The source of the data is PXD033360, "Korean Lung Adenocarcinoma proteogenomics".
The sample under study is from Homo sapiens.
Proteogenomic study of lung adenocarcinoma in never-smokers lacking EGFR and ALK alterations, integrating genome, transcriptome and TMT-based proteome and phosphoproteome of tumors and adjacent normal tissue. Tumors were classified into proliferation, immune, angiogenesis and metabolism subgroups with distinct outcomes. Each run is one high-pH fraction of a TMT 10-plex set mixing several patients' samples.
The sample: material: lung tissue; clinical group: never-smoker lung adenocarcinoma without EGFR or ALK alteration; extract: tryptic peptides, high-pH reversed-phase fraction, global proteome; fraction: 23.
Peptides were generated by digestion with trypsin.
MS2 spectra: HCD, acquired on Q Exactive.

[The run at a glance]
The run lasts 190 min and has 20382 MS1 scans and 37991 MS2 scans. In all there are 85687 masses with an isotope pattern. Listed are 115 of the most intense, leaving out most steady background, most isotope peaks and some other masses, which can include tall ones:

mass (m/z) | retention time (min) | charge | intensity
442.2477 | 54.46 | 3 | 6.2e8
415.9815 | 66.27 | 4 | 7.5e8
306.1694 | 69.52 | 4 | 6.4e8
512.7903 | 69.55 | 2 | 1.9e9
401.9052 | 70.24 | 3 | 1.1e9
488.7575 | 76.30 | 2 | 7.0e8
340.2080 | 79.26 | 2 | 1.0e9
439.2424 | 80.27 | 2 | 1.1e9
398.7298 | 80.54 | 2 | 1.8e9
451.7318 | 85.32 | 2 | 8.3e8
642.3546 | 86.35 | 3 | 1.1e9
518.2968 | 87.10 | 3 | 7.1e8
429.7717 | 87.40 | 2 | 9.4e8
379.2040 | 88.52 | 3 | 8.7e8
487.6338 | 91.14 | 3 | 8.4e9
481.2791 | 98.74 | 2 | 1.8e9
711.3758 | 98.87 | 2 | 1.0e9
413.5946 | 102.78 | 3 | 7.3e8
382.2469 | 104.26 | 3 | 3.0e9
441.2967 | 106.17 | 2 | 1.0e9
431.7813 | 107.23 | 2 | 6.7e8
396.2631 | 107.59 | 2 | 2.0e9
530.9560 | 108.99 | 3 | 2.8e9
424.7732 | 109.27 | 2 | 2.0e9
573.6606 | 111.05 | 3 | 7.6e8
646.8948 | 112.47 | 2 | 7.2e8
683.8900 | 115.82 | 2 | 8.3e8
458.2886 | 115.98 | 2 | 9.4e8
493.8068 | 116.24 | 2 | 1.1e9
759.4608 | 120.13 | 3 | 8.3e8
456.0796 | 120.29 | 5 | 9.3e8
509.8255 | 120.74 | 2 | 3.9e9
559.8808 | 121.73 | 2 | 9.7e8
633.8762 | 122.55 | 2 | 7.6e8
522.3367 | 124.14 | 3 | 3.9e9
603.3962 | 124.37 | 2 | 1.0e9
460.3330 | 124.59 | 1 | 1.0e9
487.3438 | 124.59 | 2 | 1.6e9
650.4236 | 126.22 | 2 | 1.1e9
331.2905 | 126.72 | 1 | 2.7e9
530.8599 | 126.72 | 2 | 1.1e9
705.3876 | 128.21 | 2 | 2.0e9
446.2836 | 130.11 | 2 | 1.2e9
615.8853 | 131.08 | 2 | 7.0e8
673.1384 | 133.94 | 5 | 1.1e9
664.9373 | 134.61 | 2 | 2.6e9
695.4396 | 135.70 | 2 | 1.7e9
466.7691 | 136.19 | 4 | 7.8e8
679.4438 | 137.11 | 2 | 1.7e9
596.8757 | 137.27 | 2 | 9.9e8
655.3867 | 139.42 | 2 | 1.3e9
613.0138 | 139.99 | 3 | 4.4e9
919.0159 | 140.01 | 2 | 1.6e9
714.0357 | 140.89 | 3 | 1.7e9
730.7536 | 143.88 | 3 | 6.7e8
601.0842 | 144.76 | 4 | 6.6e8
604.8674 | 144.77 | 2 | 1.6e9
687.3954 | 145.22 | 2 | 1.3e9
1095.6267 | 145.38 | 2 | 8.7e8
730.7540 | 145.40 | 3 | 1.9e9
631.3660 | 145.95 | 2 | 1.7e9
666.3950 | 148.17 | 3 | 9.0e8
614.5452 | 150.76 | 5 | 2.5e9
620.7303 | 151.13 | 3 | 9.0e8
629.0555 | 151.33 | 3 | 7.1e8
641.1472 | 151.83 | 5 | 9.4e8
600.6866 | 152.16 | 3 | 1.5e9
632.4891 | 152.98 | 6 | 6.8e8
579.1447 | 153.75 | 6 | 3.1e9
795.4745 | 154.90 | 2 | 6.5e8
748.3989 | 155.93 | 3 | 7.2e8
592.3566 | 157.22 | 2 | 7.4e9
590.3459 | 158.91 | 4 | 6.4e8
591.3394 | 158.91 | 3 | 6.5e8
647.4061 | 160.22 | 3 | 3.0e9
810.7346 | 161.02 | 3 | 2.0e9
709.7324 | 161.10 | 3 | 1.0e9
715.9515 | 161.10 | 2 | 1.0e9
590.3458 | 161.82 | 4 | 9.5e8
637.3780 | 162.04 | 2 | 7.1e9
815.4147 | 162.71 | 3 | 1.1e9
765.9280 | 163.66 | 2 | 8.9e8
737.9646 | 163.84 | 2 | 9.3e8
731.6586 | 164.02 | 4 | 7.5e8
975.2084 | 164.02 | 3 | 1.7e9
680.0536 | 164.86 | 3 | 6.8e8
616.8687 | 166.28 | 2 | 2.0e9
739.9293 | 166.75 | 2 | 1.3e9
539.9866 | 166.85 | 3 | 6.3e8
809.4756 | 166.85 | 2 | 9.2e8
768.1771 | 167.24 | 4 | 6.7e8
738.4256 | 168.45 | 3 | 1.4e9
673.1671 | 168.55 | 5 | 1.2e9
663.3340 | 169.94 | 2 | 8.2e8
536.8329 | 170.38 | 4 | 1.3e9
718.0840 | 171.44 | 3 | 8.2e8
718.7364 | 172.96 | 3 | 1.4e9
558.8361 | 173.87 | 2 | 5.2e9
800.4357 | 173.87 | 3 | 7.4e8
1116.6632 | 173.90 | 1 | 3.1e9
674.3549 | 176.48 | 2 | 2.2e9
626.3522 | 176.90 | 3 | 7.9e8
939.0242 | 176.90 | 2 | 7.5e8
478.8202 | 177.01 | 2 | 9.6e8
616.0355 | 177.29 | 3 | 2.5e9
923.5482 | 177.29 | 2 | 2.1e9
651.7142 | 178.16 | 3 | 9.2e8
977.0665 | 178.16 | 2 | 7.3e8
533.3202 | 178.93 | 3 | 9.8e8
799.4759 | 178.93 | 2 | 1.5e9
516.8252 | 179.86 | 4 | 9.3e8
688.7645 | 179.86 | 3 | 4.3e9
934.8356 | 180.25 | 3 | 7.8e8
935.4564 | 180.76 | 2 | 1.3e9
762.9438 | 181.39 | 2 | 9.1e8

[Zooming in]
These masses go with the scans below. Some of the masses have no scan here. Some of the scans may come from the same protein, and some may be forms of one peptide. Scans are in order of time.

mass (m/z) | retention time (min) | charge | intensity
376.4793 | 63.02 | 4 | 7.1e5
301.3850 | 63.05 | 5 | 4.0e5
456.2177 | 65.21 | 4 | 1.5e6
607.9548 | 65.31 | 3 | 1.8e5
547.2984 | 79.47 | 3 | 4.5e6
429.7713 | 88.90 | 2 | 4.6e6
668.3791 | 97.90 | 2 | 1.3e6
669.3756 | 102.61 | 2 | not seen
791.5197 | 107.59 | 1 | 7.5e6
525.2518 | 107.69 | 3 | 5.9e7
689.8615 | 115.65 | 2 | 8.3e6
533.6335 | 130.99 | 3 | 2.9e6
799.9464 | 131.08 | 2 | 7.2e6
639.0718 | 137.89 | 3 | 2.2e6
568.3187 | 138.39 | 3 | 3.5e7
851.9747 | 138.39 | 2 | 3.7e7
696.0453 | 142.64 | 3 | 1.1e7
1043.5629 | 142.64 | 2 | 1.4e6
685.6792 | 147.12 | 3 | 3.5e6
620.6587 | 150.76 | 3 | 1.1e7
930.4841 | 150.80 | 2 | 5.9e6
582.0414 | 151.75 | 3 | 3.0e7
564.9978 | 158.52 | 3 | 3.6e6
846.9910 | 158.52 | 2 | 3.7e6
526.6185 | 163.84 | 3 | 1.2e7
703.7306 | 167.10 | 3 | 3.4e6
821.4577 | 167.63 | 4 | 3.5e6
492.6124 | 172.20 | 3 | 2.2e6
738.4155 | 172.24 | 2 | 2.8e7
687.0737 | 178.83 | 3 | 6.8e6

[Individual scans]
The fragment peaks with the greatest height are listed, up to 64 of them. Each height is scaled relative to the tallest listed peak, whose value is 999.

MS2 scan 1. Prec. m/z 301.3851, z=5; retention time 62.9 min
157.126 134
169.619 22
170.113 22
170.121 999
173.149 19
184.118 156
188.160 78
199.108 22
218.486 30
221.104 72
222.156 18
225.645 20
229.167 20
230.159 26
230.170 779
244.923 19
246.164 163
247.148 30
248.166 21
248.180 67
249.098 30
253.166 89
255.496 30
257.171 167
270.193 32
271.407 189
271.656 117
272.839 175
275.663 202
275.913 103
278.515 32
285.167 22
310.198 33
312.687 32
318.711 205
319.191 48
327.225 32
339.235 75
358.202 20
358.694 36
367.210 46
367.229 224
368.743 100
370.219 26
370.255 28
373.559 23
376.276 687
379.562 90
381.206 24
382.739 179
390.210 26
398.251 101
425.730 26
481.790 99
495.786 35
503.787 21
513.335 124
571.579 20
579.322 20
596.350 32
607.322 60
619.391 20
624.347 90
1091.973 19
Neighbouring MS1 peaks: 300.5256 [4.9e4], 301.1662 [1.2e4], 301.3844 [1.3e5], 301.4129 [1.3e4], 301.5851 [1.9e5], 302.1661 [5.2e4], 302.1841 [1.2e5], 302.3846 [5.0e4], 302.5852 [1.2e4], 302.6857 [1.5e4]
Possible sequences:
1) [+229.1629]-HLRQPEHK[+229.1629]	fairly high
Source protein: Gasdermin-D (GSDMD, P57764)
Assignments: 184.118 = b1²⁺, 230.170 = tag ion, 247.148 = y4³⁺, 255.496 = b4³⁺, 257.171 = y2²⁺, 310.198 = b3-NH3²⁺, 312.687 = y3-H2O²⁺, 318.711 = b3²⁺, 339.235 = a1, 367.229 = b1, 370.219 = y4²⁺, 376.276 = y1, 379.562 = y7³⁺, 382.739 = b4²⁺, 398.251 = internal-LRQ, 425.730 = y5-NH3²⁺, 495.786 = b6²⁺, 503.787 = y6-NH3²⁺, 513.335 = y2, 619.391 = b3-NH3

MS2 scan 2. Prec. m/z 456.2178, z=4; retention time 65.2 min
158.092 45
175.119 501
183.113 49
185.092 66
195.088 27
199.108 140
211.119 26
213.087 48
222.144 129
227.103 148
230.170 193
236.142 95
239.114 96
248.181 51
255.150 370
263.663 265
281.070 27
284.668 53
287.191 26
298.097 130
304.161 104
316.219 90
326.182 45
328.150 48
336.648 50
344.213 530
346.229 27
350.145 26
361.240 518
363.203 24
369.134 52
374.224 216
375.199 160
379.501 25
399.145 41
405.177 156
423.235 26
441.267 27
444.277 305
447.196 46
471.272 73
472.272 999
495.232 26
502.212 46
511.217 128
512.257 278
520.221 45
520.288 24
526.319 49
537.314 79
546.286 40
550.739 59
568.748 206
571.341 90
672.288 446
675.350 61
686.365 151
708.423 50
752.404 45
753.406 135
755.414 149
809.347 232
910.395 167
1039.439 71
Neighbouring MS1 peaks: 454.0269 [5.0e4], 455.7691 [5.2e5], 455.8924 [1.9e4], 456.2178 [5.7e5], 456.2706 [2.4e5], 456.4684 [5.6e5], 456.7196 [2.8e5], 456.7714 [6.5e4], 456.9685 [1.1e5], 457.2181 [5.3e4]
Possible sequences:
1) [+229.1629]-NQVDPETHC[+57.0215]HAER	high
Source protein: DNA dC->dU-editing enzyme APOBEC-3D (APOBEC3D, Q96AK3) (or a close relative)
Assignments: 158.092 = y1-NH3, 175.119 = y1, 185.092 = internal-DP-CO, 199.108 = internal-PE-CO, 211.119 = internal-TH-CO, 213.087 = internal-DP, 227.103 = internal-PE, 230.170 = tag ion, 239.114 = internal-TH, 298.097 = internal-HC[+57.0215], 304.161 = y2, 316.219 = a1, 328.150 = internal-PET, 336.648 = y5²⁺, 344.213 = b1, 369.134 = internal-C[+57.0215]HA, 375.199 = y3, 379.501 = y9³⁺, 399.145 = internal-THC[+57.0215], 405.177 = y6²⁺, 444.277 = a2, 472.272 = b2, 495.232 = y4-NH3, 511.217 = y8-H2O²⁺, 512.257 = y4, 520.221 = y8²⁺, 568.748 = y9²⁺, 571.341 = b3, 672.288 = y5, 686.365 = b4, 809.347 = y6, 910.395 = y7, 1039.439 = y8

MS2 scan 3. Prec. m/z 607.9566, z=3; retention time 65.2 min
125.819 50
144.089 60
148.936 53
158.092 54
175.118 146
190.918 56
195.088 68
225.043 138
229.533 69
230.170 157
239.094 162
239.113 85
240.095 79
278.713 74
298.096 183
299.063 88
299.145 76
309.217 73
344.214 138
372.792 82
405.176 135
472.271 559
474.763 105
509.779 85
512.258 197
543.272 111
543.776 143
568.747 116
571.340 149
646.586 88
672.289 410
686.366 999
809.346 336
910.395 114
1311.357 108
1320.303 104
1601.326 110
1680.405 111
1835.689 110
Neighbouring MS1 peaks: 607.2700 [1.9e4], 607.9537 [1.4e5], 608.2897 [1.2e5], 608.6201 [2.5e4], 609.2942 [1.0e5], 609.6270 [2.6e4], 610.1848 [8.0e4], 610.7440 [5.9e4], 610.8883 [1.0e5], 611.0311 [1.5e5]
The same neutral mass as scan 2, at another charge and at about the same time. The peaks in common include scan 2's b4, y1, y4, y5, y6, y6²⁺, y7 and y9²⁺.
Possible sequences:
1) [+229.1629]-NQVDPETHC[+57.0215]HAER	high
Source protein: DNA dC->dU-editing enzyme APOBEC-3D (APOBEC3D, Q96AK3) (or a close relative)
Assignments: 158.092 = y1-NH3, 175.118 = y1, 230.170 = tag ion, 239.113 = internal-TH, 298.096 = internal-HC[+57.0215], 344.214 = b1, 405.176 = y6²⁺, 472.271 = b2, 512.258 = y4, 568.747 = y9²⁺, 571.340 = b3, 672.289 = y5, 686.366 = b4, 809.346 = y6, 910.395 = y7

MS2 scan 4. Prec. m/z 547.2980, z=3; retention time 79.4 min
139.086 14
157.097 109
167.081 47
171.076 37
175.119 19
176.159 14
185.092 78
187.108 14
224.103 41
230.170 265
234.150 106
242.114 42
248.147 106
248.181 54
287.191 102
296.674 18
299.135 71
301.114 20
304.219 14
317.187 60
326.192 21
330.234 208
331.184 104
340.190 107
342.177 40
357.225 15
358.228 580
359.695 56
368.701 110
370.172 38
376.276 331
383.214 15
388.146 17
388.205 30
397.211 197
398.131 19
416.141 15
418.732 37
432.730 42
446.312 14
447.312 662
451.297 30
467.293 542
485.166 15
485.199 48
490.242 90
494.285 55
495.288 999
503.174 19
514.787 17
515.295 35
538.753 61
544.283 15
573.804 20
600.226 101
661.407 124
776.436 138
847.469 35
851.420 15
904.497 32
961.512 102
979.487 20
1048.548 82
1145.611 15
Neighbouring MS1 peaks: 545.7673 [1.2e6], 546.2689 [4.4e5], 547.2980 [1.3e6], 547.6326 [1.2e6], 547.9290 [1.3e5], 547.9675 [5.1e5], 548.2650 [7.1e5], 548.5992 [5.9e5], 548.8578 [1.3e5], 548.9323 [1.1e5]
Possible sequences:
1) [+229.1629]-GAHPSGGADDVAK[+229.1629]	high
Source protein: Cytoskeleton-associated protein 4 (CKAP4, Q07065)
Assignments: 157.097 = internal-PS-CO, 167.081 = internal-PS-H2O, 185.092 = internal-PS, 224.103 = internal-PSG-H2O, 230.170 = tag ion, 242.114 = internal-PSG, 248.147 = b3²⁺, 287.191 = b1, 296.674 = b4²⁺, 299.135 = internal-PSGG, 301.114 = internal-GGAD, 330.234 = a2, 331.184 = b5-H2O²⁺, 340.190 = b5²⁺, 358.228 = b2, 359.695 = b6-H2O²⁺, 368.701 = b6²⁺, 370.172 = internal-PSGGA, 376.276 = y1, 388.205 = b7-H2O²⁺, 397.211 = b7²⁺, 432.730 = b8²⁺, 447.312 = y2, 467.293 = a3, 485.199 = internal-PSGGAD, 490.242 = b9²⁺, 495.288 = b3, 538.753 = b10-H2O²⁺, 661.407 = y4, 776.436 = y5, 847.469 = y6, 904.497 = y7, 961.512 = y8, 979.487 = b9, 1048.548 = y9

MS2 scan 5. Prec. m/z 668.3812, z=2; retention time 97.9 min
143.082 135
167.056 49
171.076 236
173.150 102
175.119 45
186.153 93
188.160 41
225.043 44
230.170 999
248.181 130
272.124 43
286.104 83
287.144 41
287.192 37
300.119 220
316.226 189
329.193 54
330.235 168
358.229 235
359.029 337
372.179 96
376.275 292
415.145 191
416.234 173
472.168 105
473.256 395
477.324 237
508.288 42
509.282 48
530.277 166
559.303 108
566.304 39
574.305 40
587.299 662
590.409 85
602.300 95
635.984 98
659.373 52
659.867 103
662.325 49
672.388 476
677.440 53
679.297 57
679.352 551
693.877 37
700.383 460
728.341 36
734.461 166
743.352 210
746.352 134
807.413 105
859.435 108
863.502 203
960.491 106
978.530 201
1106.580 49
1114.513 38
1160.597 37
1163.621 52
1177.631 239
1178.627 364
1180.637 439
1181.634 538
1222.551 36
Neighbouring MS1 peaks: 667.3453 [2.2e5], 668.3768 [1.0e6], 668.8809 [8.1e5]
Possible sequences:
1) [+229.1629]-QDEGSLTK[+229.1629]	high
Source protein: Spondin-1 (SPON1, Q9HCB6)
Assignments: 230.170 = tag ion, 330.235 = a1, 358.229 = b1, 376.275 = y1, 473.256 = b2, 477.324 = y2, 574.305 = a3, 590.409 = y3, 602.300 = b3, 659.373 = prec-H2O²⁺, 659.867 = prec-NH3²⁺, 677.440 = y4, 728.341 = b5-H2O, 734.461 = y5, 746.352 = b5, 859.435 = b6, 863.502 = y6, 960.491 = b7, 978.530 = y7

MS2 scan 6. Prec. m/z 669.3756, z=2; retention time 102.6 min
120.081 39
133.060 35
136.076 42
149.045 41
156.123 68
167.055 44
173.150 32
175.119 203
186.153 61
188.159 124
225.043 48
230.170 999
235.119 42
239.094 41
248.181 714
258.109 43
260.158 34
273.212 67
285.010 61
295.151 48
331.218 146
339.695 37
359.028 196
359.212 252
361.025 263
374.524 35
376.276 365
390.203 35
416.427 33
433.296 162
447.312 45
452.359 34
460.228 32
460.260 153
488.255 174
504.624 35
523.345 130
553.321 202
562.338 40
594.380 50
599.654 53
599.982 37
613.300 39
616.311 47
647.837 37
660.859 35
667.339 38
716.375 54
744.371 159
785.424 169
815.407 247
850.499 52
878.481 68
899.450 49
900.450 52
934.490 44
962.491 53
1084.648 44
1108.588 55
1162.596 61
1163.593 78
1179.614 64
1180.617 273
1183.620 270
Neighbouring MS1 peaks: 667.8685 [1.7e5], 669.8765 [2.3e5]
Possible sequences:
1) [+229.1629]-Q[+0.9840]EQQAFK[+229.1629]	high
Source protein: Cytoskeleton-associated protein 4 (CKAP4, Q07065)
Assignments: 120.081 = imm F, 230.170 = tag ion, 331.218 = a1, 359.212 = b1, 376.276 = y1, 460.260 = a2, 488.255 = b2, 523.345 = y2, 594.380 = y3, 616.311 = b3, 660.859 = prec-NH3²⁺, 716.375 = a4, 744.371 = b4, 815.407 = b5, 850.499 = y5

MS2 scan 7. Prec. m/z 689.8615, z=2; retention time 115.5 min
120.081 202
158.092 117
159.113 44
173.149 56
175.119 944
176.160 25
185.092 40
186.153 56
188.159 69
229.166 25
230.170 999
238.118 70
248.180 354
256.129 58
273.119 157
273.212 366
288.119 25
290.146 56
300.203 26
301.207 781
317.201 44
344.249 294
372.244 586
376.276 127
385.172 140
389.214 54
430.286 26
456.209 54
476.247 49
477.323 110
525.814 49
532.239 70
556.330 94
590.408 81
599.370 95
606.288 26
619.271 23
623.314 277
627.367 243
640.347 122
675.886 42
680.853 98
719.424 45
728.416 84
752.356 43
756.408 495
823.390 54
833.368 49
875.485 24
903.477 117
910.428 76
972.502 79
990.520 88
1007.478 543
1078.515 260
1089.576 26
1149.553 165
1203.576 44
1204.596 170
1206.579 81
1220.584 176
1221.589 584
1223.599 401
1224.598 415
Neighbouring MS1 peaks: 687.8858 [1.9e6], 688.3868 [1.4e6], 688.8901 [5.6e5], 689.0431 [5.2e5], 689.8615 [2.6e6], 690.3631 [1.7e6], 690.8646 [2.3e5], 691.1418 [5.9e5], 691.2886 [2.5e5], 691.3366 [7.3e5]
Possible sequences:
1) [+229.1629]-AAPSAEFSVDR	high
Source protein: Spondin-1 (SPON1, Q9HCB6)
Assignments: 120.081 = imm F, 158.092 = y1-NH3, 175.119 = y1, 185.092 = internal-PS, 230.170 = tag ion, 238.118 = internal-APS-H2O, 256.129 = internal-APS, 273.119 = y2-NH3, 273.212 = a1, 288.119 = internal-SAE, 290.146 = y2, 301.207 = b1, 344.249 = a2, 372.244 = b2, 385.172 = internal-PSAE, 389.214 = y3, 476.247 = y4, 532.239 = internal-PSAEF, 556.330 = b4, 599.370 = a5, 606.288 = y5-NH3, 619.271 = internal-PSAEFS, 623.314 = y5, 627.367 = b5, 680.853 = prec-H2O²⁺, 728.416 = a6, 752.356 = y6, 756.408 = b6, 823.390 = y7, 875.485 = a7, 903.477 = b7, 910.428 = y8, 972.502 = b8-H2O, 1007.478 = y9, 1078.515 = y10, 1089.576 = b9, 1204.596 = b10

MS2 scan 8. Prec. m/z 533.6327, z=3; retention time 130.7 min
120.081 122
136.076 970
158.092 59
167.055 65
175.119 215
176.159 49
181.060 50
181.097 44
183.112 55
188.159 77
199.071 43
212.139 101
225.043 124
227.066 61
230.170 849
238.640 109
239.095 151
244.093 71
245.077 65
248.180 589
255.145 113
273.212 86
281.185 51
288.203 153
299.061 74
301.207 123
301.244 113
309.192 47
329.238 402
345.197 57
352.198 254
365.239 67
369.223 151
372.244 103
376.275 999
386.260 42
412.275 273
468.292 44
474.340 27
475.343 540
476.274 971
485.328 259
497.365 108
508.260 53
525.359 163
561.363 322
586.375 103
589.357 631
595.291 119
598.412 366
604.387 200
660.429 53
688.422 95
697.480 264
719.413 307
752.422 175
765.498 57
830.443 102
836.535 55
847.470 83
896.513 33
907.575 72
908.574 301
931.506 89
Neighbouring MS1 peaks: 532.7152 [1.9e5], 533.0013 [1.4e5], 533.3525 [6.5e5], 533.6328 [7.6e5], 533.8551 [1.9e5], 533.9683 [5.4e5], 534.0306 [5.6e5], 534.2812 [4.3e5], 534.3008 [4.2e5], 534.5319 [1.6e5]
Possible sequences:
1) [+229.1629]-VM[+15.9949]IYQDEVK[+229.1629]	high
Source protein: Caveolae-associated protein 1 (CAVIN1, Q6NZI2)
Assignments: 136.076 = imm Y, 227.066 = internal-DE-H2O, 230.170 = tag ion, 244.093 = internal-QD, 245.077 = internal-DE, 301.244 = a1, 329.238 = b1, 376.275 = y1, 412.275 = b2-CH4SO, 475.343 = y2, 476.274 = b2, 525.359 = b3-CH4SO, 561.363 = a3, 586.375 = y3-H2O, 589.357 = b3, 604.387 = y3, 688.422 = b4-CH4SO, 719.413 = y4, 752.422 = b4, 830.443 = y5-NH3, 847.470 = y5, 931.506 = b6-CH4SO
Apparently also in the isolation window: [+229.1629]-AALLVPPR (2+), giving 175.119 = y1, 369.223 = y3, 372.244 = b2, 468.292 = y4, 485.328 = b3, 598.412 = b4, 697.480 = b5, 765.498 = y7

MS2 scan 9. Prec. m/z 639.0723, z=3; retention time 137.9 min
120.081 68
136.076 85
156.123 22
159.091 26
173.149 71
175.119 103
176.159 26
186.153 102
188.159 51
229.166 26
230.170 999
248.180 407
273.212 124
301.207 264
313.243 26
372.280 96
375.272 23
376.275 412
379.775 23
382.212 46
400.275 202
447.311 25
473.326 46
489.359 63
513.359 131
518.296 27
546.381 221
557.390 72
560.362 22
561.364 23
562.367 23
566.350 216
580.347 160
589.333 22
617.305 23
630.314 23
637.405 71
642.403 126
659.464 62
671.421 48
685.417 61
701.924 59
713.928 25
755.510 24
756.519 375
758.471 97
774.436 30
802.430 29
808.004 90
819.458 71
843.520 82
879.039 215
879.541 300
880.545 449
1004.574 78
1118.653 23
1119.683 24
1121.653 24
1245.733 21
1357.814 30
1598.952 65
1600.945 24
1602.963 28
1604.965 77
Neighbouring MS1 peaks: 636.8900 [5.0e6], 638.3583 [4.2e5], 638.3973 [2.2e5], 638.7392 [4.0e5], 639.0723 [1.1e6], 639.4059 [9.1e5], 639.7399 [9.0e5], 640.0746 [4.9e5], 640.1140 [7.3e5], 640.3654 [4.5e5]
Possible sequences:
1) [+229.1629]-AVLEC[+57.0215]K[+229.1629]PLGIK[+229.1629]	high
Source protein: E3 ubiquitin-protein ligase RNF213 (RNF213, Q63HN8)
Assignments: 230.170 = tag ion, 273.212 = a1, 301.207 = b1, 372.280 = a2, 376.275 = y1, 400.275 = b2, 489.359 = y2, 513.359 = b3, 546.381 = y3, 557.390 = y6²⁺, 580.347 = b6²⁺, 637.405 = y7²⁺, 642.403 = b4, 659.464 = y4, 685.417 = b8²⁺, 701.924 = y8²⁺, 713.928 = b9²⁺, 756.519 = y5, 758.471 = y9²⁺, 774.436 = a5, 802.430 = b5, 808.004 = y10²⁺

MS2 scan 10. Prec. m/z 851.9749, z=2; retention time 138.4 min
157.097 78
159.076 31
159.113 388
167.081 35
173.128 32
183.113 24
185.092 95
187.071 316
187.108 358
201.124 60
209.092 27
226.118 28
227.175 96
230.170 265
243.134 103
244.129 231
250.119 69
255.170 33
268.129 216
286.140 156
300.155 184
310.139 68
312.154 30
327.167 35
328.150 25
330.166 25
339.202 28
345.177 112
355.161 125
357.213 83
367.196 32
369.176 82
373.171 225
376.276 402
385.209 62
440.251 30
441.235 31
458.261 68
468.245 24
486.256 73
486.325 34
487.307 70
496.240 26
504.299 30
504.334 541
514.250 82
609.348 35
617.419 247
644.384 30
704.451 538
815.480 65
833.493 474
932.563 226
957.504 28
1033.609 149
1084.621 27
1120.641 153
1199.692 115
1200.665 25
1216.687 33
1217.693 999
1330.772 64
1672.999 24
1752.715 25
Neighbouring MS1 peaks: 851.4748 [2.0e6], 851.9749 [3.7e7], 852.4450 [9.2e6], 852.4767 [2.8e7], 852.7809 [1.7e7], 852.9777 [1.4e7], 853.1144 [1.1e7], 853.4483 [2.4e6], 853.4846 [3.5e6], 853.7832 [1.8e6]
Possible sequences:
1) SVGELPSTVESLQK[+229.1629]	high
Source protein: Cytoskeleton-associated protein 4 (CKAP4, Q07065)
Assignments: 157.097 = internal-VG, 159.076 = internal-GE-CO, 159.113 = a2, 167.081 = internal-PS-H2O, 173.128 = internal-TV-CO, 183.113 = internal-TV-H2O, 185.092 = internal-PS, 187.071 = internal-GE, 187.108 = b2, 201.124 = internal-TV, 226.118 = b3-H2O, 230.170 = tag ion, 243.134 = internal-EL, 244.129 = b3, 268.129 = internal-VGE-H2O, 286.140 = internal-VGE, 300.155 = internal-GEL, 312.154 = internal-TVE-H2O, 330.166 = internal-TVE, 345.177 = a4, 355.161 = b4-H2O, 373.171 = b4, 376.276 = y1, 385.209 = internal-PSTV, 458.261 = a5, 468.245 = b5-H2O, 486.256 = b5, 486.325 = y2-H2O, 487.307 = y2-NH3, 504.334 = y2, 514.250 = internal-PSTVE, 609.348 = y9²⁺, 617.419 = y3, 704.451 = y4, 815.480 = y5-H2O, 833.493 = y5, 932.563 = y6, 1033.609 = y7, 1120.641 = y8, 1199.692 = y9-H2O, 1200.665 = y9-NH3, 1217.693 = y9, 1330.772 = y10

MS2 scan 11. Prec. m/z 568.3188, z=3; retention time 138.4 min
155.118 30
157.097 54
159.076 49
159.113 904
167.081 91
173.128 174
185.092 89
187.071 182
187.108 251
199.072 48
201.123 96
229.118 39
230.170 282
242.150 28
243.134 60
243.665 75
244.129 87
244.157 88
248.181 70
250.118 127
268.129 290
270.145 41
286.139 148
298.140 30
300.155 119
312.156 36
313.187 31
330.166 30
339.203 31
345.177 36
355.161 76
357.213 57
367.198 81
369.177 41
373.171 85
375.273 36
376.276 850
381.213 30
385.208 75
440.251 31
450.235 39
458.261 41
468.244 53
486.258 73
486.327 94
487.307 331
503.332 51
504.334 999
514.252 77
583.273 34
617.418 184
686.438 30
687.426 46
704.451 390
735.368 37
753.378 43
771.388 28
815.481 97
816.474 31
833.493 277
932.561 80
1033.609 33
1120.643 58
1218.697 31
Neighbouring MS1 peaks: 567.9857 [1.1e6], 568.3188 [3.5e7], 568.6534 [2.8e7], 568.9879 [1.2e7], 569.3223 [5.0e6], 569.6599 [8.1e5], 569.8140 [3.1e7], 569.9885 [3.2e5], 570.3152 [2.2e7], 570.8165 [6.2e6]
Same neutral mass as scan 10, at another charge and at about the same time. Recurring here: that scan's y1, y2, y3, y4, y5, y6, y7 and y8.
Possible sequences:
1) SVGELPSTVESLQK[+229.1629]	high
Source protein: Cytoskeleton-associated protein 4 (CKAP4, Q07065)
Assignments: 157.097 = internal-VG, 159.076 = internal-GE-CO, 159.113 = a2, 167.081 = internal-PS-H2O, 173.128 = internal-TV-CO, 185.092 = internal-PS, 187.071 = internal-GE, 187.108 = b2, 201.123 = internal-TV, 229.118 = internal-VE, 230.170 = tag ion, 242.150 = internal-LQ, 243.134 = internal-EL, 244.129 = b3, 244.157 = y2-NH3²⁺, 268.129 = internal-VGE-H2O, 286.139 = internal-VGE, 300.155 = internal-GEL, 312.156 = internal-TVE-H2O, 330.166 = internal-TVE, 345.177 = a4, 355.161 = b4-H2O, 373.171 = b4, 376.276 = y1, 385.208 = internal-PSTV, 458.261 = a5, 468.244 = b5-H2O, 486.258 = b5, 486.327 = y2-H2O, 487.307 = y2-NH3, 504.334 = y2, 514.252 = internal-PSTVE, 617.418 = y3, 686.438 = y4-H2O, 687.426 = y4-NH3, 704.451 = y4, 753.378 = b8-H2O, 771.388 = b8, 815.481 = y5-H2O, 816.474 = y5-NH3, 833.493 = y5, 932.561 = y6, 1033.609 = y7, 1120.643 = y8

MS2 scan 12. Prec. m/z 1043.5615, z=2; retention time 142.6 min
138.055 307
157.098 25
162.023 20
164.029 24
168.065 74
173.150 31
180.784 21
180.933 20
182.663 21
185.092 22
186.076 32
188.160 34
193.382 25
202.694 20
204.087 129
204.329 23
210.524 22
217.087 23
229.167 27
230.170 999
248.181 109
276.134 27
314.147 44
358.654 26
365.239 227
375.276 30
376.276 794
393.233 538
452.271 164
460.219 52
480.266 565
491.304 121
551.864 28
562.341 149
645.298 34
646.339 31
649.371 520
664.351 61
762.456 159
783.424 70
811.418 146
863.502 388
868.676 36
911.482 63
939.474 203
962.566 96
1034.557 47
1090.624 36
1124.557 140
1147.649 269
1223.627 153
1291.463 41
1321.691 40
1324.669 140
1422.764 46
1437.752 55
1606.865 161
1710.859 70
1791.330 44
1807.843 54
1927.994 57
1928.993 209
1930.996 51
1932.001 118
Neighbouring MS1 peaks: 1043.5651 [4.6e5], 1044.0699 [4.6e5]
Possible sequences:
1) [+229.1629]-YSPSFQGQVTISADK[+229.1629]	high
Source protein: Immunoglobulin heavy variable 5-51 (IGHV5-51, A0A0C4DH38)
Assignments: 157.098 = internal-SP-CO, 185.092 = internal-SP, 230.170 = tag ion, 276.134 = internal-FQ, 314.147 = internal-QGQ, 365.239 = a1, 376.276 = y1, 393.233 = b1, 452.271 = a2, 460.219 = internal-PSFQ, 480.266 = b2, 491.304 = y2, 562.341 = y3, 645.298 = internal-PSFQGQ, 646.339 = b4-H2O, 649.371 = y4, 664.351 = b4, 762.456 = y5, 783.424 = a5, 811.418 = b5, 863.502 = y6, 911.482 = a6, 939.474 = b6, 962.566 = y7, 1034.557 = prec-H2O²⁺, 1090.624 = y8, 1124.557 = b8, 1147.649 = y9, 1223.627 = b9, 1324.669 = b10, 1422.764 = y11, 1437.752 = b11, 1606.865 = y13, 1710.859 = b14

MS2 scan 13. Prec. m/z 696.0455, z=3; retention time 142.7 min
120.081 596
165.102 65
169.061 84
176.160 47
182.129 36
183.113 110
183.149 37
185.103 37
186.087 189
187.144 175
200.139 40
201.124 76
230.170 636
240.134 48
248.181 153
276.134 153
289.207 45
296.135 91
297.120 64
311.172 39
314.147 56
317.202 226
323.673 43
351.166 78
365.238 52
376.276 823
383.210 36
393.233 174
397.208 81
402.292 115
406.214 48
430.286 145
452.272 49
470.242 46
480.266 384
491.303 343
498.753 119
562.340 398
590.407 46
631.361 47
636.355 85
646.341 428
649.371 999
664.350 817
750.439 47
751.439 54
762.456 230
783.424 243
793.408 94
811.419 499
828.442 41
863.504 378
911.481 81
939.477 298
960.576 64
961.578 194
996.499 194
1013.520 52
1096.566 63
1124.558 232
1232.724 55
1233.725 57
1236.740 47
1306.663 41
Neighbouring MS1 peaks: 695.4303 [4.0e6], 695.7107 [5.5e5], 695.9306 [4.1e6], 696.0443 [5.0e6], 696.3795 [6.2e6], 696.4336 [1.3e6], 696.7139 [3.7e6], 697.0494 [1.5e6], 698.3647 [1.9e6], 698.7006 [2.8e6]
The same neutral mass as scan 12, at another charge and at about the same time. Recurring here: that scan's b6, b8, y1, y2, y3, y4, y5 and y6.
Possible sequences:
1) [+229.1629]-YSPSFQGQVTISADK[+229.1629]	high
Source protein: Immunoglobulin heavy variable 5-51 (IGHV5-51, A0A0C4DH38)
Assignments: 120.081 = imm F, 183.113 = internal-VT-H2O, 186.087 = internal-QG, 201.124 = internal-VT, 230.170 = tag ion, 276.134 = internal-FQ, 314.147 = internal-QGQ, 365.238 = a1, 376.276 = y1, 393.233 = b1, 452.272 = a2, 480.266 = b2, 491.303 = y2, 562.340 = y3, 631.361 = y4-H2O, 636.355 = a4, 646.341 = b4-H2O, 649.371 = y4, 664.350 = b4, 762.456 = y5, 783.424 = a5, 793.408 = b5-H2O, 811.419 = b5, 863.504 = y6, 911.481 = a6, 939.477 = b6, 996.499 = b7, 1096.566 = a8, 1124.558 = b8, 1306.663 = b10-H2O

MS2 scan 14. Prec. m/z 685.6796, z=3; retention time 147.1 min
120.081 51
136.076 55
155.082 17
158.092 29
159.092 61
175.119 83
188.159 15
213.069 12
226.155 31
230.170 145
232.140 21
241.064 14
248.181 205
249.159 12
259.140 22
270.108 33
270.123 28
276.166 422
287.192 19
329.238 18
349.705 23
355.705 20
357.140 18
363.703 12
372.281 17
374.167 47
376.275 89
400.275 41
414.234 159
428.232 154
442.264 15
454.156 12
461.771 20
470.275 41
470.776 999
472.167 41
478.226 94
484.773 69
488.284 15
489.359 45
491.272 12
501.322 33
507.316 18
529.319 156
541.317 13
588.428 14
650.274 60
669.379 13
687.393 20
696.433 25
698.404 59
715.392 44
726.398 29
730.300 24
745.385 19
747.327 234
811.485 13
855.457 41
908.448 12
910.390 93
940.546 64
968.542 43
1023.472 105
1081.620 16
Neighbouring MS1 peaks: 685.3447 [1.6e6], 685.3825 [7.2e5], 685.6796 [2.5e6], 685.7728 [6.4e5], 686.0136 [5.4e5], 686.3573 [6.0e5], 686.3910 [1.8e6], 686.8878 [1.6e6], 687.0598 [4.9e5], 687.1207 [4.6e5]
Possible sequences:
1) [+229.1629]-GLEWM[+15.9949]GIIYPGDSDTR	fairly high
Source protein: Immunoglobulin heavy variable 5-51 (IGHV5-51, A0A0C4DH38)
Assignments: 136.076 = imm Y, 158.092 = y1-NH3, 159.092 = imm W, 175.119 = y1, 230.170 = tag ion, 259.140 = y2-NH3, 270.108 = internal-PGD, 276.166 = y2, 287.192 = b1, 357.140 = internal-PGDS, 372.281 = a2, 374.167 = y7²⁺, 400.275 = b2, 472.167 = internal-PGDSD, 478.226 = y4, 501.322 = a3, 529.319 = b3, 650.274 = y6, 715.392 = b4, 730.300 = y7-NH3, 747.327 = y7, 855.457 = b6-CH4SO, 910.390 = y8, 968.542 = b7-CH4SO, 1023.472 = y9, 1081.620 = b8-CH4SO

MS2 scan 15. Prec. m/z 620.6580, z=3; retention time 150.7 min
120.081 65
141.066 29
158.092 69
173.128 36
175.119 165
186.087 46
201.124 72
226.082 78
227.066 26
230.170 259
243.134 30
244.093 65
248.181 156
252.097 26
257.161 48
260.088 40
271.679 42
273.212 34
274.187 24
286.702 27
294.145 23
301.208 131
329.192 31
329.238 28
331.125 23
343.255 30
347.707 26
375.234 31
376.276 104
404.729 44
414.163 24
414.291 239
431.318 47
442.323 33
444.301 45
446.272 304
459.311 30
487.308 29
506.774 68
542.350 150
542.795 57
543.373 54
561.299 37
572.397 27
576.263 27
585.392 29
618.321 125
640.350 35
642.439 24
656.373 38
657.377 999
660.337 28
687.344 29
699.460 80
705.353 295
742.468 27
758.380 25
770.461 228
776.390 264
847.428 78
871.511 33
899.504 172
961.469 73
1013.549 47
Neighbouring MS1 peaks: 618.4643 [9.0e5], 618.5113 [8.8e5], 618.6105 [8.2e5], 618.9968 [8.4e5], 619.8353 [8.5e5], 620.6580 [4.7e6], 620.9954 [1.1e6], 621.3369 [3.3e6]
Possible sequences:
1) [+229.1629]-ALQDLENAASGDATVR	high
Source protein: Regulation of nuclear pre-mRNA domain-containing protein 1B (RPRD1B, Q9NQG5)
Assignments: 158.092 = y1-NH3, 173.128 = internal-TV-CO, 175.119 = y1, 186.087 = internal-NA, 201.124 = internal-TV, 230.170 = tag ion, 243.134 = internal-LE, 244.093 = internal-QD, 257.161 = y2-NH3, 260.088 = internal-SGD, 273.212 = a1, 274.187 = y2, 301.208 = b1, 331.125 = internal-ASGD, 375.234 = y3, 414.291 = b2, 446.272 = y4, 542.350 = b3, 561.299 = y5, 618.321 = y6, 640.350 = b4-NH3, 657.377 = b4, 687.344 = y7-H2O, 705.353 = y7, 742.468 = a5, 758.380 = y8-H2O, 770.461 = b5, 776.390 = y8, 847.428 = y9, 871.511 = a6, 899.504 = b6, 961.469 = y10, 1013.549 = b7

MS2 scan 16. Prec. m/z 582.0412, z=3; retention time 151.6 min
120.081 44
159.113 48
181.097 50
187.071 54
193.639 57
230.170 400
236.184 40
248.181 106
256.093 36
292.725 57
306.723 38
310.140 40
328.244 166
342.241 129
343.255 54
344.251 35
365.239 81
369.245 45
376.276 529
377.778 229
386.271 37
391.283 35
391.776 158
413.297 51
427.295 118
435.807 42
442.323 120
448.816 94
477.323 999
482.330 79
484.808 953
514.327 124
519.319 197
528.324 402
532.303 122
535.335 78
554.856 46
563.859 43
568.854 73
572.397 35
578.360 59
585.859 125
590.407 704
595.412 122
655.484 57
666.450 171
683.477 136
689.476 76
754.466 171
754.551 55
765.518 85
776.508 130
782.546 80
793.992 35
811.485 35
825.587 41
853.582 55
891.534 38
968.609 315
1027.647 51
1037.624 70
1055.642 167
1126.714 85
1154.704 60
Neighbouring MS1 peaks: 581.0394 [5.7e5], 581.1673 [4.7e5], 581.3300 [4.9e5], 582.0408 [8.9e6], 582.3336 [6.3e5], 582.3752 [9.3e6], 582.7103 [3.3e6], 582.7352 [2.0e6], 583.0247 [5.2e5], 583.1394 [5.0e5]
Possible sequences:
1) [+229.1629]-RLIAVADSVLTK[+229.1629]	high
Source protein: E3 ubiquitin-protein ligase RNF213 (RNF213, Q63HN8)
Assignments: 187.071 = internal-AD, 193.639 = b1²⁺, 230.170 = tag ion, 306.723 = b3²⁺, 342.241 = b4²⁺, 376.276 = y1, 386.271 = b1, 391.776 = b5²⁺, 427.295 = b6²⁺, 477.323 = y2, 482.330 = b2-NH3, 484.808 = b7²⁺, 519.319 = b8-H2O²⁺, 528.324 = b8²⁺, 568.854 = b9-H2O²⁺, 572.397 = y3-H2O, 590.407 = y3, 595.412 = b3-NH3, 655.484 = a4, 666.450 = b4-NH3, 683.477 = b4, 689.476 = y4, 754.551 = a5, 765.518 = b5-NH3, 776.508 = y5, 782.546 = b5, 825.587 = a6, 853.582 = b6, 891.534 = y6, 968.609 = b7, 1027.647 = a8, 1037.624 = b8-H2O, 1055.642 = b8, 1126.714 = a9, 1154.704 = b9

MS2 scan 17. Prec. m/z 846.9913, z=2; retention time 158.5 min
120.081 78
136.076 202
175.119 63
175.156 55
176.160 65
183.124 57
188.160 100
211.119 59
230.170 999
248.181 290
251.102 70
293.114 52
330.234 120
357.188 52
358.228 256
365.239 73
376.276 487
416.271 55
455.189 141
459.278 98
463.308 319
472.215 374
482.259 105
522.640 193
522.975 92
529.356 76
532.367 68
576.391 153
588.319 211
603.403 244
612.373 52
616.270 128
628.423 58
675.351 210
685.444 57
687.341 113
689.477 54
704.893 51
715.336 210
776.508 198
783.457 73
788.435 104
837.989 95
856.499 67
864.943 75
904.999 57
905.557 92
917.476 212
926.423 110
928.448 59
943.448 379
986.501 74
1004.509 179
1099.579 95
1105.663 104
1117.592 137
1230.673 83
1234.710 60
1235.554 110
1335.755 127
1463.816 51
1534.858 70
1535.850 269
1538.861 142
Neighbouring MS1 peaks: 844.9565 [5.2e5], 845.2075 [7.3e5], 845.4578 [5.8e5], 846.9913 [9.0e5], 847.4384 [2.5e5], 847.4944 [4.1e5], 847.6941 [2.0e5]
Possible sequences:
1) [+229.1629]-QTESLESLLSK[+229.1629]	high
Source protein: Cytoskeleton-associated protein 4 (CKAP4, Q07065)
Assignments: 230.170 = tag ion, 330.234 = a1, 358.228 = b1, 376.276 = y1, 459.278 = b2, 463.308 = y2, 576.391 = y3, 588.319 = b3, 675.351 = b4, 689.477 = y4, 776.508 = y5, 788.435 = b5, 837.989 = prec-H2O²⁺, 905.557 = y6, 917.476 = b6, 986.501 = b7-H2O, 1004.509 = b7, 1099.579 = b8-H2O, 1105.663 = y8, 1117.592 = b8, 1230.673 = b9, 1234.710 = y9, 1335.755 = y10

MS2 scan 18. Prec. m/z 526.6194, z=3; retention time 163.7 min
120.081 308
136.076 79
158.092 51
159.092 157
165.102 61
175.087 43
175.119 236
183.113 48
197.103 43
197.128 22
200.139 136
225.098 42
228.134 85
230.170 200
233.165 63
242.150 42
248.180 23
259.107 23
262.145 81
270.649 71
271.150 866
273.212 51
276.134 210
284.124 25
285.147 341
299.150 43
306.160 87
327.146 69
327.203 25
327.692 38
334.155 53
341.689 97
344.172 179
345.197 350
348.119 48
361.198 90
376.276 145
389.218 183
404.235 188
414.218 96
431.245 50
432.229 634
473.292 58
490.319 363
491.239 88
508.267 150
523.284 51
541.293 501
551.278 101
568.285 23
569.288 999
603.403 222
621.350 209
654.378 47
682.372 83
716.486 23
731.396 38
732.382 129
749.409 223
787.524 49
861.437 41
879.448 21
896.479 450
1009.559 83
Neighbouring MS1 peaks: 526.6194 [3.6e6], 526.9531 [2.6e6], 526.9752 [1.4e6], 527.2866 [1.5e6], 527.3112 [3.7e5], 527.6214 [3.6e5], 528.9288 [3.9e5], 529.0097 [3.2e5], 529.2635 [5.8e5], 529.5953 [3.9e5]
Possible sequences:
1) [+229.1629]-DSHIFQLFWR	high
Source protein: E3 ubiquitin-protein ligase RNF213 (RNF213, Q63HN8)
Assignments: 120.081 = imm F, 158.092 = y1-NH3, 159.092 = imm W, 175.119 = y1, 197.103 = internal-SH-CO, 225.098 = internal-SH, 230.170 = tag ion, 242.150 = internal-QL, 276.134 = internal-FQ, 285.147 = b3²⁺, 306.160 = internal-FW-CO, 334.155 = internal-FW, 341.689 = b4²⁺, 344.172 = y2-NH3, 345.197 = b1, 361.198 = y2, 389.218 = internal-IFQ, 404.235 = a2, 414.218 = b2-H2O, 432.229 = b2, 491.239 = y3-NH3, 508.267 = y3, 541.293 = a3, 551.278 = b3-H2O, 569.288 = b3, 621.350 = y4, 654.378 = a4, 682.372 = b4, 732.382 = y5-NH3, 749.409 = y5, 879.448 = y6-NH3, 896.479 = y6, 1009.559 = y7

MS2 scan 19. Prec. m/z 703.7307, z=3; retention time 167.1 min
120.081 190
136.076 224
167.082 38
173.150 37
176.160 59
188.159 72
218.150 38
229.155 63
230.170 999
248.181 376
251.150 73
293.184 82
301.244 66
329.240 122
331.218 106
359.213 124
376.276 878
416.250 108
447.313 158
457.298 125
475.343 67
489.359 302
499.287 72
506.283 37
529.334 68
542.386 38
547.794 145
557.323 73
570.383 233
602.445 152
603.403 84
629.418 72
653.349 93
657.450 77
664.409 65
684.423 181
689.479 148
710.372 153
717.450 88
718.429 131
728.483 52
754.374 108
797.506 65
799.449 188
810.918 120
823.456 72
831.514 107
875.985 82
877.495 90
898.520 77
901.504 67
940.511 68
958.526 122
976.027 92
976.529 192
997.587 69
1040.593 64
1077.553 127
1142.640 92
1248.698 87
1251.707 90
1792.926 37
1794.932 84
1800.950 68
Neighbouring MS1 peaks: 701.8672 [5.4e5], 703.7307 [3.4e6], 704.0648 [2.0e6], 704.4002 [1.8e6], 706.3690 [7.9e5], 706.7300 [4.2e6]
Possible sequences:
1) [+229.1629]-EFFGLRDYYSLIK[+229.1629]	high
Source protein: E3 ubiquitin-protein ligase RNF213 (RNF213, Q63HN8)
Assignments: 120.081 = imm F, 136.076 = imm Y, 230.170 = tag ion, 331.218 = a1, 359.213 = b1, 376.276 = y1, 489.359 = y2, 506.283 = b2, 547.794 = b7²⁺, 602.445 = y3, 653.349 = b3, 689.479 = y4, 710.372 = b4, 754.374 = b10²⁺, 810.918 = b11²⁺, 823.456 = b5, 875.985 = y12²⁺, 997.587 = y6-H2O, 1077.553 = b7-NH3

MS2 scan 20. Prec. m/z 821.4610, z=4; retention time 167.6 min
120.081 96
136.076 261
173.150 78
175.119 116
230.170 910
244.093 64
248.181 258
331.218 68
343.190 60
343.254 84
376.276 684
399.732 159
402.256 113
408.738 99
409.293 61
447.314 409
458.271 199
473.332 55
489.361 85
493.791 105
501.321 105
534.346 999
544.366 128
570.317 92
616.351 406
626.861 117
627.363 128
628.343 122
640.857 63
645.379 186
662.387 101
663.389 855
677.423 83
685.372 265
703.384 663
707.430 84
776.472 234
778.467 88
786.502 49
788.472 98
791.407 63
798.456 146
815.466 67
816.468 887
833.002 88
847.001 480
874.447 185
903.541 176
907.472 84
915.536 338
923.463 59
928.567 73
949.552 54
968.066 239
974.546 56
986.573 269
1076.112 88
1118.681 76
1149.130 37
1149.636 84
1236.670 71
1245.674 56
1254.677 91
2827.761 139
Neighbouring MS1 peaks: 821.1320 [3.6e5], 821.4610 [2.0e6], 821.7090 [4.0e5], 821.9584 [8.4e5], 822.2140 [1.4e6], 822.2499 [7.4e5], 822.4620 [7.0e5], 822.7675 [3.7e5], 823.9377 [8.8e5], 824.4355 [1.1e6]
Possible sequences:
1) [+229.1629]-TAVDSLVAYSVK[+229.1629]IETNENNLESAK[+229.1629]	fairly high
Source protein: Cytoskeleton-associated protein 4 (CKAP4, Q07065)
Assignments: 136.076 = imm Y, 230.170 = tag ion, 244.093 = internal-NE, 331.218 = b1, 376.276 = y1, 402.256 = b2, 447.314 = y2, 473.332 = a3, 501.321 = b3, 534.346 = y3, 544.366 = internal-SVK[+229.1629], 616.351 = b4, 645.379 = y4-H2O, 663.389 = y4, 685.372 = b5-H2O, 703.384 = b5, 707.430 = internal-YSVK[+229.1629], 776.472 = y5, 788.472 = a6, 798.456 = b6-H2O, 816.468 = b6, 847.001 = b12²⁺, 903.541 = b13²⁺, 915.536 = b7, 968.066 = b14²⁺, 974.546 = y13²⁺, 986.573 = b8, 1149.130 = y16²⁺, 1149.636 = b9, 1236.670 = b10

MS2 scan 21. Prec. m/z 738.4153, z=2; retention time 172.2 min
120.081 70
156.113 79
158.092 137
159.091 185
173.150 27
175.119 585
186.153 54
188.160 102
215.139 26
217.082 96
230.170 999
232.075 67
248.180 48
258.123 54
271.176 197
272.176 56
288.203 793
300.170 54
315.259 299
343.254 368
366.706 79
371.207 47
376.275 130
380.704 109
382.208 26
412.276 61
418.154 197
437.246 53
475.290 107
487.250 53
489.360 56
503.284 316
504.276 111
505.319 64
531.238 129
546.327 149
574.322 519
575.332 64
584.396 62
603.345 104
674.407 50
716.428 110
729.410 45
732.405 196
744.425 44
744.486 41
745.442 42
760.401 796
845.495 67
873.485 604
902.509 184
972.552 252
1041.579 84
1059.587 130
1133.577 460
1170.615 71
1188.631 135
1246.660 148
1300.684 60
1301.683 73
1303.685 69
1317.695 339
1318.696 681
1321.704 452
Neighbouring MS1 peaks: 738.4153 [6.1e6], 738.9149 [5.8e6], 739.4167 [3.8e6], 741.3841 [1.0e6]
Possible sequences:
1) [+229.1629]-LC[+57.0215]AWLVSELR	high
Source protein: Protein FAM98A (FAM98A, Q8NCA5)
Assignments: 158.092 = y1-NH3, 159.091 = imm W, 175.119 = y1, 217.082 = internal-SE, 230.170 = tag ion, 232.075 = internal-C[+57.0215]A, 258.123 = internal-AW, 271.176 = y2-NH3, 272.176 = internal-WL-CO, 288.203 = y2, 300.170 = internal-WL, 315.259 = a1, 343.254 = b1, 371.207 = internal-AWL, 418.154 = internal-C[+57.0215]AW, 475.290 = a2, 487.250 = y4-NH3, 503.284 = b2, 504.276 = y4, 531.238 = internal-C[+57.0215]AWL, 546.327 = a3, 574.322 = b3, 603.345 = y5, 716.428 = y6, 729.410 = prec-H2O²⁺, 732.405 = a4, 760.401 = b4, 845.495 = a5, 873.485 = b5, 902.509 = y7, 972.552 = b6, 1041.579 = b7-H2O, 1059.587 = b7, 1133.577 = y9, 1170.615 = b8-H2O, 1188.631 = b8

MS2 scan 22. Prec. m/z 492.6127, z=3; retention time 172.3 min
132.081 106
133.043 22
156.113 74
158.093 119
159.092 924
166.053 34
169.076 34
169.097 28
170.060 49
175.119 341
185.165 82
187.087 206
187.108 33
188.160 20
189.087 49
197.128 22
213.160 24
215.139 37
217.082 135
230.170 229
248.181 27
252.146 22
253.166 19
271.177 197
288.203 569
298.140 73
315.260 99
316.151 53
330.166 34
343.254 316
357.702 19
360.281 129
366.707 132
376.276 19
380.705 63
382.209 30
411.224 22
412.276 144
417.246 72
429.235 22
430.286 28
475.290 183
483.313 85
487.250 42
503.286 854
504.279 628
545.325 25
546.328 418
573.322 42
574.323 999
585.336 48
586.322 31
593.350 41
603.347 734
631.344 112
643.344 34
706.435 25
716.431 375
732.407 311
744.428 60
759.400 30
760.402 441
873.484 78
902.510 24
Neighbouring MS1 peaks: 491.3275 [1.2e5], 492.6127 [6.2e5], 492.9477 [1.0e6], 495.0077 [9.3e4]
The same neutral mass as scan 21, in a different charge state and at about the same time. The peaks in common include that scan's b4, b5, y1, y2, y4, y5, y6 and y7.
Possible sequences:
1) [+229.1629]-LC[+57.0215]AWLVSELR	high
Source protein: Protein FAM98A (FAM98A, Q8NCA5)
Assignments: 133.043 = imm C(cam), 158.093 = y1-NH3, 159.092 = imm W, 169.097 = internal-VS-H2O, 175.119 = y1, 185.165 = internal-LV-CO, 187.108 = internal-VS, 189.087 = internal-SE-CO, 213.160 = internal-LV, 217.082 = internal-SE, 230.170 = tag ion, 271.177 = y2-NH3, 288.203 = y2, 298.140 = internal-VSE-H2O, 315.260 = a1, 316.151 = internal-VSE, 330.166 = internal-SEL, 343.254 = b1, 417.246 = y3, 429.235 = internal-LVSE, 475.290 = a2, 487.250 = y4-NH3, 503.286 = b2, 504.279 = y4, 546.328 = a3, 574.323 = b3, 585.336 = y5-H2O, 586.322 = y5-NH3, 603.347 = y5, 716.431 = y6, 732.407 = a4, 760.402 = b4, 873.484 = b5, 902.510 = y7

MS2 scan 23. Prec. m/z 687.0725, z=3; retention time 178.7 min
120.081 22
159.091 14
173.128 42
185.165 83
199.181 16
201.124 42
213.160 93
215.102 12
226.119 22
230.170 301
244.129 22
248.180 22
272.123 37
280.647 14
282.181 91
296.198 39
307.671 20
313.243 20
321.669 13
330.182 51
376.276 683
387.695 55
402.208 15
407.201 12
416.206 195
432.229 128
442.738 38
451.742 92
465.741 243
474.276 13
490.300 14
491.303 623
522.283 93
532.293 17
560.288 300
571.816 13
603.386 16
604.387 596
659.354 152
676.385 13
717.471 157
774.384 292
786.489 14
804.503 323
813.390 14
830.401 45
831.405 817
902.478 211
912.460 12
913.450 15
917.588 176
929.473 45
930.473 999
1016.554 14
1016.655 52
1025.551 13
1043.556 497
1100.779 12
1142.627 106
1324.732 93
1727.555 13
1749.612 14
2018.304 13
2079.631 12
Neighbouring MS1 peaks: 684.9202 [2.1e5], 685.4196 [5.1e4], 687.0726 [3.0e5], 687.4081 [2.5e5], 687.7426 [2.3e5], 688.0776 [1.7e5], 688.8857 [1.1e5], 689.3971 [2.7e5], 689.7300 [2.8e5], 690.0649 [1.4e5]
Possible sequences:
1) [+229.1629]-SDQVN[+0.9840]GVLVLSLLDK[+229.1629]	high
Source protein: Caveolae-associated protein 1 (CAVIN1, Q6NZI2)
Assignments: 173.128 = internal-LS-CO, 185.165 = internal-VL-CO, 201.124 = internal-LS, 213.160 = internal-VL, 215.102 = internal-VN[+0.9840], 230.170 = tag ion, 272.123 = internal-VN[+0.9840]G, 376.276 = y1, 432.229 = b2, 474.276 = y2-NH3, 491.303 = y2, 532.293 = a3, 560.288 = b3, 604.387 = y3, 659.354 = b4, 717.471 = y4, 774.384 = b5, 786.489 = y5-H2O, 804.503 = y5, 813.390 = b6-H2O, 831.405 = b6, 902.478 = a7, 912.460 = b7-H2O, 913.450 = b7-NH3, 917.588 = y6, 930.473 = b7, 1016.655 = y7, 1025.551 = b8-H2O, 1043.556 = b8, 1142.627 = b9, 1324.732 = b11-H2O

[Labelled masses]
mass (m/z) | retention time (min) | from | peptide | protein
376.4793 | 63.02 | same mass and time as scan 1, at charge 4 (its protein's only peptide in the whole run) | [+229.1629]-HLRQPEHK[+229.1629] | GSDMD (rests on one peptide)
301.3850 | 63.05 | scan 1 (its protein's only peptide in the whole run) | [+229.1629]-HLRQPEHK[+229.1629] | GSDMD (rests on one peptide)
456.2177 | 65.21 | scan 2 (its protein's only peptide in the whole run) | [+229.1629]-NQVDPETHC[+57.0215]HAER | APOBEC3D (or a close relative) (rests on one peptide)
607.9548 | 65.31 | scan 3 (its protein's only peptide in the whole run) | [+229.1629]-NQVDPETHC[+57.0215]HAER | APOBEC3D (or a close relative) (rests on one peptide)
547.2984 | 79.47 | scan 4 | [+229.1629]-GAHPSGGADDVAK[+229.1629] | CKAP4
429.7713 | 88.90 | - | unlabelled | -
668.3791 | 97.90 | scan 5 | [+229.1629]-QDEGSLTK[+229.1629] | SPON1
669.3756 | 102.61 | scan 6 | [+229.1629]-Q[+0.9840]EQQAFK[+229.1629] | CKAP4
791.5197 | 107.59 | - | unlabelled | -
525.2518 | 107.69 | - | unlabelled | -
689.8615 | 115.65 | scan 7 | [+229.1629]-AAPSAEFSVDR | SPON1
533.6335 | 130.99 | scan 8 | [+229.1629]-VM[+15.9949]IYQDEVK[+229.1629] | CAVIN1
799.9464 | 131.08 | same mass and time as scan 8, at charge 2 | [+229.1629]-VM[+15.9949]IYQDEVK[+229.1629] | CAVIN1
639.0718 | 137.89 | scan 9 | [+229.1629]-AVLEC[+57.0215]K[+229.1629]PLGIK[+229.1629] | RNF213
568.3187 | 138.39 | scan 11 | SVGELPSTVESLQK[+229.1629] | CKAP4
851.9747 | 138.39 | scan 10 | SVGELPSTVESLQK[+229.1629] | CKAP4
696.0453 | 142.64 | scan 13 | [+229.1629]-YSPSFQGQVTISADK[+229.1629] | IGHV5-51
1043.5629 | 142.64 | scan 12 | [+229.1629]-YSPSFQGQVTISADK[+229.1629] | IGHV5-51
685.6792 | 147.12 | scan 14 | [+229.1629]-GLEWM[+15.9949]GIIYPGDSDTR | IGHV5-51
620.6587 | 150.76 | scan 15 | [+229.1629]-ALQDLENAASGDATVR | RPRD1B
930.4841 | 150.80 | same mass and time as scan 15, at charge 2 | [+229.1629]-ALQDLENAASGDATVR | RPRD1B
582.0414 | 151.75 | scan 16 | [+229.1629]-RLIAVADSVLTK[+229.1629] | RNF213
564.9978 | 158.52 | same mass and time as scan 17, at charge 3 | [+229.1629]-QTESLESLLSK[+229.1629] | CKAP4
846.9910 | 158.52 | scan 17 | [+229.1629]-QTESLESLLSK[+229.1629] | CKAP4
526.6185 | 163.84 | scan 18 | [+229.1629]-DSHIFQLFWR | RNF213
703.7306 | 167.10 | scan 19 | [+229.1629]-EFFGLRDYYSLIK[+229.1629] | RNF213
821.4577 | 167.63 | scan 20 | [+229.1629]-TAVDSLVAYSVK[+229.1629]IETNENNLESAK[+229.1629] | CKAP4
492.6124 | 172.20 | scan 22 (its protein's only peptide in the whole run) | [+229.1629]-LC[+57.0215]AWLVSELR | FAM98A (rests on one peptide)
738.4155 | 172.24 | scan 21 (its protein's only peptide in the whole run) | [+229.1629]-LC[+57.0215]AWLVSELR | FAM98A (rests on one peptide)
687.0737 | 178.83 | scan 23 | [+229.1629]-SDQVN[+0.9840]GVLVLSLLDK[+229.1629] | CAVIN1

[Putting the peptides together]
- Scans 4, 6, 10, 11, 17 and 20: 5 peptides of Cytoskeleton-associated protein 4 (CKAP4, Q07065). These scans cover residues 22-34, 333-339, 430-440, 492-505 and 555-578 of its 602 residues.
- Scans 5 and 7: 2 peptides of Spondin-1 (SPON1, Q9HCB6). These scans cover residues 172-179 and 299-309 of its 807 residues.
- Scans 8 and 23: 2 peptides of Caveolae-associated protein 1 (CAVIN1, Q6NZI2). These scans cover residues 46-60 and 153-161 of its 390 residues.
- Scans 9, 16, 18 and 19: 4 peptides of E3 ubiquitin-protein ligase RNF213 (RNF213, Q63HN8). These scans cover residues 1080-1091, 1229-1238, 2949-2961 and 4344-4354 of its 5207 residues.
- Scans 12, 13 and 14: 2 peptides of Immunoglobulin heavy variable 5-51 (IGHV5-51, A0A0C4DH38). These scans cover residues 63-93 of its 117 residues.